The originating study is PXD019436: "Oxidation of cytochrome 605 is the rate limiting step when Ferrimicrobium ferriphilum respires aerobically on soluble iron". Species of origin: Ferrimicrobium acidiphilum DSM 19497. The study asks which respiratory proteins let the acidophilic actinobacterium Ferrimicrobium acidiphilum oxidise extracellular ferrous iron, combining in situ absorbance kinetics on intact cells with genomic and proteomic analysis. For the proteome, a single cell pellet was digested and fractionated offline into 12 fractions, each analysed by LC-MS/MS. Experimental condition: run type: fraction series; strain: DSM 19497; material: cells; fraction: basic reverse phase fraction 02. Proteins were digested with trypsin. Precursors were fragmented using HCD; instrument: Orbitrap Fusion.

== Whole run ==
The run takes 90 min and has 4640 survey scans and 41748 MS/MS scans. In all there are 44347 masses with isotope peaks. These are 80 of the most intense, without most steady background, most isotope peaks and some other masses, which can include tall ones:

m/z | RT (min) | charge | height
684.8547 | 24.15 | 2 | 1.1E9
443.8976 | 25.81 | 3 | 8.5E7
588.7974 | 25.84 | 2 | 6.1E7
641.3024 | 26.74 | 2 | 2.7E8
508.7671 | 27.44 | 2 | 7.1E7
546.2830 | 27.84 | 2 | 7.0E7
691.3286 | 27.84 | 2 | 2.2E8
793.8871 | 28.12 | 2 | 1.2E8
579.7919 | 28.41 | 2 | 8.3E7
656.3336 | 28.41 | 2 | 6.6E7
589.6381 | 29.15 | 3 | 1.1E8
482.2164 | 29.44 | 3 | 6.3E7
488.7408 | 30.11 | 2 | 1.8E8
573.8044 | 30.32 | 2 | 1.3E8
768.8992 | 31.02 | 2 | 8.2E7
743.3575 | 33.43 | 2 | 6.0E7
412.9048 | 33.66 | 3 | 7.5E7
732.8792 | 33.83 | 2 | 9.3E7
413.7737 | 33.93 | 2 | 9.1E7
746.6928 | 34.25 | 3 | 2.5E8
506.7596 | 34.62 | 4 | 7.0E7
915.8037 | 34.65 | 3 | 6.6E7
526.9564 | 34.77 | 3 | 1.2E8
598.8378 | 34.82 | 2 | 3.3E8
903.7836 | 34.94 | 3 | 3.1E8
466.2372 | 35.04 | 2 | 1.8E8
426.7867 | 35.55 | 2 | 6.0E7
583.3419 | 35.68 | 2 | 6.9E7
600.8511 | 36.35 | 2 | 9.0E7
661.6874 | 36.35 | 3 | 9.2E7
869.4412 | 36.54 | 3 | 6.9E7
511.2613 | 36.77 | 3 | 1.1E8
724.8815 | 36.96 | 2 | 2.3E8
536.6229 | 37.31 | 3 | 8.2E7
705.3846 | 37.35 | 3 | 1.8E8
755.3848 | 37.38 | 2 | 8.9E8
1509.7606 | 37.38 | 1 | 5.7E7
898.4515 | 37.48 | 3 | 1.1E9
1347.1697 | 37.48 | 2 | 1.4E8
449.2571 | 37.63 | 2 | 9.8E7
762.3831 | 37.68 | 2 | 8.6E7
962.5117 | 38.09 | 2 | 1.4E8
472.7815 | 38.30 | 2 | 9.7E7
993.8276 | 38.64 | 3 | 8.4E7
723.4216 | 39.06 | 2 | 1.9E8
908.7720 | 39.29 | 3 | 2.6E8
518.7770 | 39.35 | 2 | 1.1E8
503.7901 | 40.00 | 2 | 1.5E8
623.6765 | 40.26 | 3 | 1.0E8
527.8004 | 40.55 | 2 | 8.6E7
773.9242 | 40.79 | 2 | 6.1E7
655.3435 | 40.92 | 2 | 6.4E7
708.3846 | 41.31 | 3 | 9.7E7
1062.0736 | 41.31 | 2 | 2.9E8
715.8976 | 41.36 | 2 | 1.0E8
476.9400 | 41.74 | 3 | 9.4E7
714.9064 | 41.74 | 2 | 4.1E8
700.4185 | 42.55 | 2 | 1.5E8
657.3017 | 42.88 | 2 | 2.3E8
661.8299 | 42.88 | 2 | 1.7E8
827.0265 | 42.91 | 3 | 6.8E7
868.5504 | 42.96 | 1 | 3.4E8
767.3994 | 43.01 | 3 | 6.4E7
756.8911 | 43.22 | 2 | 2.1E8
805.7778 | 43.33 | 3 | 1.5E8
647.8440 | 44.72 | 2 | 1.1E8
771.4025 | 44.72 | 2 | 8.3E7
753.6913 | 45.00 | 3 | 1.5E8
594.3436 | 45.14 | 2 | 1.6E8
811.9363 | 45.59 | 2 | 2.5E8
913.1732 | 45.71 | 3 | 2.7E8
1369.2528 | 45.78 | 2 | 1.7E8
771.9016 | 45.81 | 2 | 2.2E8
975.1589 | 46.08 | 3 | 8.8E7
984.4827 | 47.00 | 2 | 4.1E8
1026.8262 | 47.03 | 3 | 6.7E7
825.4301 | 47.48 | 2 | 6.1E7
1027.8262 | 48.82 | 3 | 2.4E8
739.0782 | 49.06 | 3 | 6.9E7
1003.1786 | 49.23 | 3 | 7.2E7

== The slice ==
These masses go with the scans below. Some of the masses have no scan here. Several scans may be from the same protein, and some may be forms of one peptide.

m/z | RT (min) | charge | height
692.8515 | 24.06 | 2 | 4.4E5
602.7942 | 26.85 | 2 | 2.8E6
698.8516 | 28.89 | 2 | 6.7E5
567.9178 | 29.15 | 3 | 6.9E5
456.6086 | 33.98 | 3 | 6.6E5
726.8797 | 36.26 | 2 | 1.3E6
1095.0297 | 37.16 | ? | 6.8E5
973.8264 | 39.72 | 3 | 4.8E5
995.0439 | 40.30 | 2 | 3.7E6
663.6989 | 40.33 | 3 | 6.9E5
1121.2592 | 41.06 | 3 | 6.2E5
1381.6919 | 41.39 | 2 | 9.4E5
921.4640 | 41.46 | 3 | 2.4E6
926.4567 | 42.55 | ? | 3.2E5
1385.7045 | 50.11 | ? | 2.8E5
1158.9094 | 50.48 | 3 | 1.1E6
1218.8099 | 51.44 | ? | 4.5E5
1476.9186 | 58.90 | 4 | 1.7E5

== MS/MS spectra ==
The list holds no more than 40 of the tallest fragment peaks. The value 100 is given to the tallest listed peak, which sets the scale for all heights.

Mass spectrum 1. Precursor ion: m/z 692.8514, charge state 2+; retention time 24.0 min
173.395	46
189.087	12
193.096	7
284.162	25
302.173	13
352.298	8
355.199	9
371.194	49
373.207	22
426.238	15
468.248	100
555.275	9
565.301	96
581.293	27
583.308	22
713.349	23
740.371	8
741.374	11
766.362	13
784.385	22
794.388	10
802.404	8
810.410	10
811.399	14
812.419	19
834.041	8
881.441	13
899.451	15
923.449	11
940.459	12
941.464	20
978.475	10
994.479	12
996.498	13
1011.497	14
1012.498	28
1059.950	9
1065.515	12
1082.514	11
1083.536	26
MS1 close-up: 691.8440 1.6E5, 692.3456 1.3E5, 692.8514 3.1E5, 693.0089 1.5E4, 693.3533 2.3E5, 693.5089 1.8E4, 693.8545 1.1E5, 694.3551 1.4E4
Peptide: TSIAAEASAPPP[Oxidation]EK
Confidence: 45%
Competing matches: TSIAAEASAPP[Oxidation]PEK - 15%; TSIAAEASAP[Oxidation]PPEK - 10%
These differ only in where the modification sits.
Marked peaks for the first candidate: 189.087 = b2+; 284.162 = b3-H2O+; 302.173 = b3+; 355.199 = b4-H2O+; 371.194 = y7++; 373.207 = b4+; 426.238 = b5-H2O+; 468.248 = y4-H2O+; 555.275 = b6-H2O+; 565.301 = y5-H2O+; 583.308 = y5+; 713.349 = b8-H2O+; 741.374 = y7+; 784.385 = b9-H2O+; 802.404 = b9+; 812.419 = y8+; 881.441 = b10-H2O+; 899.451 = b10+; 923.449 = y9-H2O+; 941.464 = y9+; 978.475 = b11-H2O+; 994.479 = y10-H2O+; 996.498 = b11+; 1012.498 = y10+; 1065.515 = y11-H2O+; 1083.536 = y11+

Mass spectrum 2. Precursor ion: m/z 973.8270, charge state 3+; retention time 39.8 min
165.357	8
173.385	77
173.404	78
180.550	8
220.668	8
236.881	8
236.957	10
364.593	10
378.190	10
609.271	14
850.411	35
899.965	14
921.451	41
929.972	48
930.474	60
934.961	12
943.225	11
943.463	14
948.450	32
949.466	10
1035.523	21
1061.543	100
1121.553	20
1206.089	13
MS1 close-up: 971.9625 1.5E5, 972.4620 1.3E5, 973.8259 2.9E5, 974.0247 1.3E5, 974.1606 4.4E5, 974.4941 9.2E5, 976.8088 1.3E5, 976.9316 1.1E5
Peptide: RAGQASFTQ[Deamidated]LPPLSGSAQSIAGLAC[Carbamidomethyl]QSSK
Confidence: 40%
Competing matches: RAGQ[Deamidated]ASFTQLPPLSGSAQSIAGLAC[Carbamidomethyl]QSSK - 40%
These differ only in where the modification sits.
Marked peaks for the first candidate: 609.271 = y5+; 850.411 = y8+; 899.965 = b18++; 921.451 = y9+; 929.972 = y19++; 930.474 = y19++ M+1; 934.961 = b19-NH3++; 943.463 = b19++; 948.450 = b9+; 1035.523 = b21++; 1061.543 = b10+; 1121.553 = y11+

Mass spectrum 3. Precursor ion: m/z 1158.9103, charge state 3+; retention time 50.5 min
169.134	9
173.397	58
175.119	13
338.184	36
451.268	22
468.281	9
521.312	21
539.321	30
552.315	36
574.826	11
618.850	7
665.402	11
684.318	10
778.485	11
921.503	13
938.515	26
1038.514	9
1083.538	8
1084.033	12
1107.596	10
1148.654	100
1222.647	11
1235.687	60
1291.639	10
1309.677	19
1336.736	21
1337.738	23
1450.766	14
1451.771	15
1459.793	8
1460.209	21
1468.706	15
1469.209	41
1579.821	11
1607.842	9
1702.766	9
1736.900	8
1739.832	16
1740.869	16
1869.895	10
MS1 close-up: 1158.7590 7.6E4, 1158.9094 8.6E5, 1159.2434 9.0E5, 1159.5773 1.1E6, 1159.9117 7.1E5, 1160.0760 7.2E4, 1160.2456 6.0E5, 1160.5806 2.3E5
Peptide: LAPVSAPN[Deamidated]GLSVDSPSLEC[Carbamidomethyl]ENTSPIC[Carbamidomethyl]LLTLYR
Confidence: 95%
Competing matches: none found
Marked peaks: 175.119 = y1+; 338.184 = y2+; 451.268 = y3+; 468.281 = b5+; 521.312 = b6-H2O+; 539.321 = b6+; 552.315 = y4+; 574.826 = y9++; 665.402 = y5+; 778.485 = y6+; 921.503 = b10+; 938.515 = y7+; 1083.538 = y18++; 1084.033 = y18++ M+1; 1107.596 = b12+; 1148.654 = y9+; 1222.647 = b13+; 1235.687 = y10+; 1309.677 = b14+; 1336.736 = y11+; 1337.738 = y11+ M+1; 1450.766 = y12+; 1451.771 = y12+ M+1; 1460.209 = y26-NH3++; 1468.706 = y26++; 1469.209 = y26++ M+1; 1579.821 = y13+; 1739.832 = y14+

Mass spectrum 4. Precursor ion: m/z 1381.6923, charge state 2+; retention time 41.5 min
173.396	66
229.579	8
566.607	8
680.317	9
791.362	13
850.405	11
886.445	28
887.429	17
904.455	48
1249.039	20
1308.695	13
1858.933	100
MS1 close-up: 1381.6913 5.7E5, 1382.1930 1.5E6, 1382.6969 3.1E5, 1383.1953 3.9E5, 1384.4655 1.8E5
Peptide: AGQASFTQLPPLSGSAQSIAGLAC[Carbamidomethyl]QSSK
Confidence: 60%
Competing matches: none found
Marked peaks: 791.362 = b8+; 850.405 = y8+; 886.445 = b9-H2O+; 887.429 = b9-NH3+; 904.455 = b9+; 1858.933 = y19+

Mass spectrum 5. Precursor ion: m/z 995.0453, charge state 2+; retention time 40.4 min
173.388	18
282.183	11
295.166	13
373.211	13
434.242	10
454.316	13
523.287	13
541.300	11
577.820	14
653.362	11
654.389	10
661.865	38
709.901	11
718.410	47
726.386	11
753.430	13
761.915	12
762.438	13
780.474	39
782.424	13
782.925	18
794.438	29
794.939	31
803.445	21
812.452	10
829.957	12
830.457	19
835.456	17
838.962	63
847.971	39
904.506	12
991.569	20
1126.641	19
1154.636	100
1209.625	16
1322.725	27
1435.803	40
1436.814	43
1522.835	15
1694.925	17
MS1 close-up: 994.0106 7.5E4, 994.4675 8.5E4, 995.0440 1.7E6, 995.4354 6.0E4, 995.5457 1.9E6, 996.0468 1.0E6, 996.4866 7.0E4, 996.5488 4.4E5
Peptide: LIARPAGTPNYPALSTAIY
Confidence: 99%
Competing matches: none found
Marked peaks: 282.183 = int PAL; 295.166 = y2+; 373.211 = int ALST; 454.316 = b4+; 541.300 = int PALSTA; 577.820 = b11++; 653.362 = b13-NH3++; 661.865 = b13++; 709.901 = b14-NH3++; 718.410 = b14++; 761.915 = b15++; 780.474 = b8+; 803.445 = b16-H2O++; 812.452 = b16++; 835.456 = y8+; 838.962 = b17-H2O++; 847.971 = b17++; 904.506 = b18++; 991.569 = b10+; 1126.641 = a11+; 1154.636 = b11+; 1209.625 = y11+; 1322.725 = b13+; 1435.803 = b14+; 1436.814 = b14+ M+1; 1522.835 = b15+; 1694.925 = b17+

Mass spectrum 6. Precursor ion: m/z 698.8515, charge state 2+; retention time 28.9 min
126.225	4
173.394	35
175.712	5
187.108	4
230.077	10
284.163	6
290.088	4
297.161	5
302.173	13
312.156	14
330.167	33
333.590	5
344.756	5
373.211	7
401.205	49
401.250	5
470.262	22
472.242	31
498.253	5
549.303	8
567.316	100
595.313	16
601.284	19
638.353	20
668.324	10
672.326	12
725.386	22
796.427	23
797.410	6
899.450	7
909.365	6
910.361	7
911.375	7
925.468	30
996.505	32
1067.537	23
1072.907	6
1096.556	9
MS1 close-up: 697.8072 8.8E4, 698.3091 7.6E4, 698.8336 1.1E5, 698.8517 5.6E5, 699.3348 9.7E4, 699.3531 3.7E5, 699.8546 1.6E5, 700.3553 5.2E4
Peptide: [Formyl]-TSIAAEASAPPPEK
Confidence: 90%
Competing matches: none found
Marked peaks: 302.173 = a3+; 312.156 = b3-H2O+; 330.167 = b3+; 373.211 = y3+; 401.205 = b4+; 470.262 = y4+; 472.242 = b5+; 549.303 = y5-H2O+; 567.316 = y5+; 601.284 = b6+; 638.353 = y6+; 672.326 = b7+; 725.386 = y7+; 796.427 = y8+; 925.468 = y9+; 996.505 = y10+; 1067.537 = y11+

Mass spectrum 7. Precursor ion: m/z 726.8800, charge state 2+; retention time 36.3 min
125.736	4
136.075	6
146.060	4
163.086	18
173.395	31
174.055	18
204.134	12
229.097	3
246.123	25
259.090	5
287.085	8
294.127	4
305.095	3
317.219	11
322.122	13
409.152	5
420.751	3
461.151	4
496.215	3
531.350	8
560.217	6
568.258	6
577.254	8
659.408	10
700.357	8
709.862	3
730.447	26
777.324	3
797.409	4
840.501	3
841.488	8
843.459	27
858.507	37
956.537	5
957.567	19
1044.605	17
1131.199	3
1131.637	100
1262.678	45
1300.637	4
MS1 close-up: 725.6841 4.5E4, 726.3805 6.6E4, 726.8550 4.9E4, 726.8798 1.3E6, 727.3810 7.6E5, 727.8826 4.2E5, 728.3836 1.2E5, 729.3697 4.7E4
Peptide: W[Trp->Kynurenin]MSSVQAQTILGK
Confidence: 90%
Competing matches: none found
Marked peaks: 163.086 = a1+; 204.134 = y2+; 294.127 = a2+; 317.219 = y3+; 322.122 = b2+; 409.152 = b3+; 420.751 = y8-H2O++; 531.350 = y5+; 659.408 = y6+; 730.447 = y7+; 777.324 = b7-NH3+; 840.501 = y8-H2O+; 858.507 = y8+; 957.567 = y9+; 1044.605 = y10+; 1131.637 = y11+; 1262.678 = y12+

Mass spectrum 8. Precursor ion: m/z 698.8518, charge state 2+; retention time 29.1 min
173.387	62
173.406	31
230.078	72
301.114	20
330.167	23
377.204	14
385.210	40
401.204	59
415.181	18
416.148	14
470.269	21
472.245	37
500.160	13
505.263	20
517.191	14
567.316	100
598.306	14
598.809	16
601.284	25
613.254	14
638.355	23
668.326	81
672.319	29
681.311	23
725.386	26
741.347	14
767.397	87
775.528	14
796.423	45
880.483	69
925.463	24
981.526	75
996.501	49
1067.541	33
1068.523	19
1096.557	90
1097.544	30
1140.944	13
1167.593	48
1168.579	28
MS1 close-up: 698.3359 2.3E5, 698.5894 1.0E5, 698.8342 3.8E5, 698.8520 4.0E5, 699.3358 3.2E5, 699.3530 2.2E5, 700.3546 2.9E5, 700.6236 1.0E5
Same precursor as scan 6 and at about the same time. The peaks in common include scan 6's b7+, y5+, y6+, y7+, y8+, y9+, y10+ and y11+.
Peptide: [Formyl]-TSIAAEASAPPPEK
Confidence: 90%
Competing matches: none found
Marked peaks: 330.167 = b3+; 385.210 = int IAAE; 401.204 = b4+; 472.245 = b5+; 567.316 = y5+; 601.284 = b6+; 638.355 = y6+; 672.319 = b7+; 725.386 = y7+; 741.347 = b8-H2O+; 796.423 = y8+; 925.463 = y9+; 996.501 = y10+; 1067.541 = y11+

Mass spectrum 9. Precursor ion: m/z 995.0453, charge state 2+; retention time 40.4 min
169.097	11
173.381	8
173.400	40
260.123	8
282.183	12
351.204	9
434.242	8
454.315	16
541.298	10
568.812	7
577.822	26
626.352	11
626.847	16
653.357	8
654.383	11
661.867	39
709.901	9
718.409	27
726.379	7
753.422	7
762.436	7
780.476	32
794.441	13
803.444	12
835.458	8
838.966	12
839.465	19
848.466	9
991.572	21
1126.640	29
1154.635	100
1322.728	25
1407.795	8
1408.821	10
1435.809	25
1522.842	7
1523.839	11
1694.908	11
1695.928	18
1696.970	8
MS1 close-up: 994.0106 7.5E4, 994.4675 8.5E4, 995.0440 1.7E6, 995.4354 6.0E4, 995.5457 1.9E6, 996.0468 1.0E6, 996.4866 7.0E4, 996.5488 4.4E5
The same precursor as scan 5 and at about the same time. Recurring here: scan 5's b11+, b11++, b13+, b13++, b14+, b14++, b15+ and y8+.
Peptide: LIARPAGTPNYPALSTAIY
Confidence: 99%
Competing matches: none found
Marked peaks: 169.097 = int PA; 260.123 = int STA; 282.183 = int PAL; 454.315 = b4+; 541.298 = int PALSTA; 568.812 = b11-H2O++; 577.822 = b11++; 626.352 = b12++; 626.847 = b12++ M+1; 653.357 = b13-NH3++; 661.867 = b13++; 709.901 = b14-NH3++; 718.409 = b14++; 780.476 = b8+; 803.444 = b16-H2O++; 835.458 = y8+; 838.966 = b17-H2O++; 839.465 = b17-H2O++ M+1; 991.572 = b10+; 1126.640 = a11+; 1154.635 = b11+; 1322.728 = b13+; 1435.809 = b14+; 1522.842 = b15+; 1523.839 = b15+ M+1

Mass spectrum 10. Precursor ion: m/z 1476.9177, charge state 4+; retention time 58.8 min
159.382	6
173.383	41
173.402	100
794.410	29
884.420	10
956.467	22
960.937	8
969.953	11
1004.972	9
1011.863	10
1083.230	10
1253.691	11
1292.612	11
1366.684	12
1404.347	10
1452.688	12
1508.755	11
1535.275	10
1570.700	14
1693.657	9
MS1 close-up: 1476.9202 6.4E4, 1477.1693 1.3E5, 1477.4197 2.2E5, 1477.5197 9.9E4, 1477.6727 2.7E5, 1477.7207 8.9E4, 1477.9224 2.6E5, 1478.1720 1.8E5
Peptide: unknown

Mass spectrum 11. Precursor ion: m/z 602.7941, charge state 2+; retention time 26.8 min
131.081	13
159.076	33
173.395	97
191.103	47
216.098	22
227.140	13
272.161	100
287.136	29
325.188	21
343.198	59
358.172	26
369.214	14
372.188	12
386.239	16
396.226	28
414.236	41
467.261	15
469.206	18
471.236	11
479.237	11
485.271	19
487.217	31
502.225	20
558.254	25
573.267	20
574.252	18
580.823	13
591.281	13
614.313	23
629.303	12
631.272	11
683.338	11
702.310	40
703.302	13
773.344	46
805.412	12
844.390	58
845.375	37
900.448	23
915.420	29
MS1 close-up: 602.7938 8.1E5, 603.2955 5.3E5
Peptide: SALAAAESQANTA
Confidence: 99%
Competing matches: none found
Marked peaks: 131.081 = a2+; 159.076 = b2+; 191.103 = y2+; 216.098 = int SQ; 272.161 = b3+; 287.136 = y3-H2O+; 325.188 = b4-H2O+; 343.198 = b4+; 358.172 = y4-H2O+; 386.239 = a5+; 396.226 = b5-H2O+; 414.236 = b5+; 467.261 = b6-H2O+; 485.271 = b6+; 487.217 = y5-NH3+; 573.267 = y6-H2O+; 574.252 = y6-NH3+; 591.281 = y6+; 614.313 = b7+; 683.338 = b8-H2O+; 702.310 = y7-H2O+; 773.344 = y8-H2O+; 844.390 = y9-H2O+; 845.375 = y9-NH3+; 900.448 = b10+; 915.420 = y10-H2O+

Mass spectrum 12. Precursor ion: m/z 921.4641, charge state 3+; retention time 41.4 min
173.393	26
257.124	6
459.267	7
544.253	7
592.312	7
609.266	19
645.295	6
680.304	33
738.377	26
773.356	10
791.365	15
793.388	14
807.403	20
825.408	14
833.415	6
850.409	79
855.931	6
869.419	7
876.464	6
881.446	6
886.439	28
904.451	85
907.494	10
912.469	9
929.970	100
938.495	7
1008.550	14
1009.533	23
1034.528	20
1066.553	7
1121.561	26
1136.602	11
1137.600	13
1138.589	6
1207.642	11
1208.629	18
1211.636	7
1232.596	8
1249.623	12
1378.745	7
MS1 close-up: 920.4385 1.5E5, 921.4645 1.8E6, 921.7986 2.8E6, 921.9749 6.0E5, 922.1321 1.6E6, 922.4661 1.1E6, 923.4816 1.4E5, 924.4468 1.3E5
Peptide: AGQASFTQLPPLSGSAQSIAGLAC[Carbamidomethyl]QSSK
Confidence: 90%
Competing matches: none found
Marked peaks: 257.124 = b3+; 544.253 = b6-H2O+; 609.266 = y5+; 645.295 = b7-H2O+; 680.304 = y6+; 773.356 = b8-H2O+; 791.365 = b8+; 793.388 = y7+; 850.409 = y8+; 881.446 = y18++; 886.439 = b9-H2O+; 904.451 = b9+; 929.970 = y19++; 1034.528 = y10+; 1121.561 = y11+; 1211.636 = b12+; 1232.596 = y12-NH3+; 1249.623 = y12+

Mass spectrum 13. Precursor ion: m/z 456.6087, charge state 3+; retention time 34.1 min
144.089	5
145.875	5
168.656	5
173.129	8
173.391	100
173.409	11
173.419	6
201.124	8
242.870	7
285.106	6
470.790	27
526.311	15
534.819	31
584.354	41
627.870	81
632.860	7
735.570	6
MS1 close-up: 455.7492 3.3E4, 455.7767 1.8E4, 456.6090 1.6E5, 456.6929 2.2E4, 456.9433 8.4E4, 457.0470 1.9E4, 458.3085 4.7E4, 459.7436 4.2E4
Peptide: LSVQSLVVGPGRR
Confidence: 90%
Competing matches: none found
Marked peaks: 173.129 = a2+; 201.124 = b2+; 470.790 = y9++; 526.311 = y10-NH3++; 534.819 = y10++; 584.354 = y11++; 627.870 = y12++

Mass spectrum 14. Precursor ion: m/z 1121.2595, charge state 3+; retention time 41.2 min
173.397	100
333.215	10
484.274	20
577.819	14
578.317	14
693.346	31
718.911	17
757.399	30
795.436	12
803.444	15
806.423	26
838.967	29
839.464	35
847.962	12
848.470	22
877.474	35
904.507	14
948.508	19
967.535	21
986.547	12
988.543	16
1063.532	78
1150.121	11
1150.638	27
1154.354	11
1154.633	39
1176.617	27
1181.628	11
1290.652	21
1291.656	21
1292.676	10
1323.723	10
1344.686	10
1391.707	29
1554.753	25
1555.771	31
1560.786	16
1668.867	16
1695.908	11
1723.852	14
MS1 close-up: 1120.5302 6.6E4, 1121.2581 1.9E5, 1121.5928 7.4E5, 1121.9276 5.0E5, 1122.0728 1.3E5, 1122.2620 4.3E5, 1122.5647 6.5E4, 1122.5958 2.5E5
Relative to scan 5, the neutral mass is about 1372.68 Da heavier. The peaks in common include that scan's b11+, b11++, b17++ and b18++.
Peptide: LIARPAGTPNYPALSTAIYTNIN[Deamidated]AALN[Deamidated]GSTSVK
Confidence: 90%
Competing matches: none found
Marked peaks: 333.215 = y3+; 577.819 = b11++; 578.317 = y6+; 693.346 = y7+; 803.444 = b16-H2O++; 806.423 = y8+; 838.967 = b17-H2O++; 839.464 = b17-NH3++; 847.962 = b17++; 848.470 = b17++ M+1; 877.474 = y9+; 904.507 = b18++; 948.508 = y10+; 1063.532 = y11+; 1150.121 = b22++; 1154.633 = b11+; 1176.617 = y12+; 1290.652 = y13+; 1291.656 = y25++; 1391.707 = y14+; 1554.753 = y15+

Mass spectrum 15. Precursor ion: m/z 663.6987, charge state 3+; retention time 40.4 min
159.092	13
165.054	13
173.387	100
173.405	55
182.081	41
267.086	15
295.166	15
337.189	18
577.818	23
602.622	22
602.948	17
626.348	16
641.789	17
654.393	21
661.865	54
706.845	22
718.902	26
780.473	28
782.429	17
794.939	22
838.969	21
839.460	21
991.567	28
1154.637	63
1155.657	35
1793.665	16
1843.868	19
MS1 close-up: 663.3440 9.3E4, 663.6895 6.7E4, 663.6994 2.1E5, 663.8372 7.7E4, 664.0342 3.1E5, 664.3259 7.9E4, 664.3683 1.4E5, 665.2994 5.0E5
The same neutral mass as scan 5, at another charge and at about the same time. The peaks in common include that scan's b8+, b10+, b11+, b11++, b13++ and y2+.
Peptide: LIARPAGTPNYPALSTAIY
Confidence: 90%
Competing matches: none found
Marked peaks: 182.081 = y1+; 295.166 = y2+; 577.818 = b11++; 626.348 = b12++; 661.865 = b13++; 780.473 = b8+; 838.969 = b17-H2O++; 839.460 = b17-NH3++; 991.567 = b10+; 1154.637 = b11+

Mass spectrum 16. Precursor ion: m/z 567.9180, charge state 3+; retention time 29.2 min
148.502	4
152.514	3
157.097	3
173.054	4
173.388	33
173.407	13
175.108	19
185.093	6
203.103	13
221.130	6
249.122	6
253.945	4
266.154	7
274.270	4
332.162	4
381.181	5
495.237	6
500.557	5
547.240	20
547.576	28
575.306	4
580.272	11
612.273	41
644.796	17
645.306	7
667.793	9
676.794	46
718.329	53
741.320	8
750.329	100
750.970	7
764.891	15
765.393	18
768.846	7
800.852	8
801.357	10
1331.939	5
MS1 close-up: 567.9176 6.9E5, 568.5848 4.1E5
Peptide: TTFESM[Oxidation]LDDDARER
Confidence: 99%
Competing matches: none found
Marked peaks: 175.108 = a2+; 185.093 = b2-H2O+; 203.103 = b2+; 221.130 = int TF-CO; 249.122 = int TF; 266.154 = y4++; 332.162 = b3-H2O+; 381.181 = y6++; 495.237 = y8++; 500.557 = y12+++; 580.272 = y10-CH4SO++; 612.273 = y10++; 644.796 = y11-CH4SO++; 667.793 = y11-H2O++; 676.794 = y11++; 718.329 = y12-CH4SO++; 741.320 = y12-H2O++; 750.329 = y12++; 800.852 = y13++; 801.357 = y13++ M+1

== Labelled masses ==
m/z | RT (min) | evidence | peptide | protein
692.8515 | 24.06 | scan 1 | TSIAAEASAPPP[Oxidation]EK (only a guess) | Putative ABC transporter-binding protein (A0A0D8FQH5), if the peptide is right
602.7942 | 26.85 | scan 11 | SALAAAESQANTA | Putative ABC transporter-binding protein (A0A0D8FQH5)
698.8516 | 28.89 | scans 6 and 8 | [Formyl]-TSIAAEASAPPPEK | Putative ABC transporter-binding protein (A0A0D8FQH5)
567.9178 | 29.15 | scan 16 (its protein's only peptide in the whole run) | TTFESM[Oxidation]LDDDARER | bluB (rests on one peptide)
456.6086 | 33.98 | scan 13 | LSVQSLVVGPGRR | Uncharacterized protein (A0A0D8FT56)
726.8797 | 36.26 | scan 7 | W[Trp->Kynurenin]MSSVQAQTILGK | Putative ABC transporter-binding protein (A0A0D8FQH5)
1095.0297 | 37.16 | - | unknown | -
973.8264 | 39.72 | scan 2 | RAGQASFTQ[Deamidated]LPPLSGSAQSIAGLAC[Carbamidomethyl]QSSK (site uncertain) | Uncharacterized protein (A0A0D8FT56)
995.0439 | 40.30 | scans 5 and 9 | LIARPAGTPNYPALSTAIY | Putative ABC transporter-binding protein (A0A0D8FQH5)
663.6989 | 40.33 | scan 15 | LIARPAGTPNYPALSTAIY | Putative ABC transporter-binding protein (A0A0D8FQH5)
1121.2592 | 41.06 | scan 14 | LIARPAGTPNYPALSTAIYTNIN[Deamidated]AALN[Deamidated]GSTSVK | Putative ABC transporter-binding protein (A0A0D8FQH5)
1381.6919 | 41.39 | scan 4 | AGQASFTQLPPLSGSAQSIAGLAC[Carbamidomethyl]QSSK (uncertain) | Uncharacterized protein (A0A0D8FT56), if the peptide is right
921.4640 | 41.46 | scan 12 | AGQASFTQLPPLSGSAQSIAGLAC[Carbamidomethyl]QSSK | Uncharacterized protein (A0A0D8FT56)
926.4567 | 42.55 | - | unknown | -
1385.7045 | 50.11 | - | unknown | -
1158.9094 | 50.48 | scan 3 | LAPVSAPN[Deamidated]GLSVDSPSLEC[Carbamidomethyl]ENTSPIC[Carbamidomethyl]LLTLYR | Uncharacterized protein (A0A0D8FT56)
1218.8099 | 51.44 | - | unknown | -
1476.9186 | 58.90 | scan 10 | unknown | -

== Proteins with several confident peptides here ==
- Scans 2, 3, 12 and 13: 4 peptides of Uncharacterized protein (FEAC_28420, A0A0D8FT56). These scans cover residues 94-122, 339-370 and 688-700 of its 741 residues. Scan 4 may belong here too.
- Scans 5, 6, 7, 8, 9, 11, 14 and 15: 5 peptides of Putative ABC transporter-binding protein (FEAC_27220, A0A0D8FQH5). These scans cover residues 350-362, 375-388 and 395-440 of its 445 residues. Scan 1 may belong here too.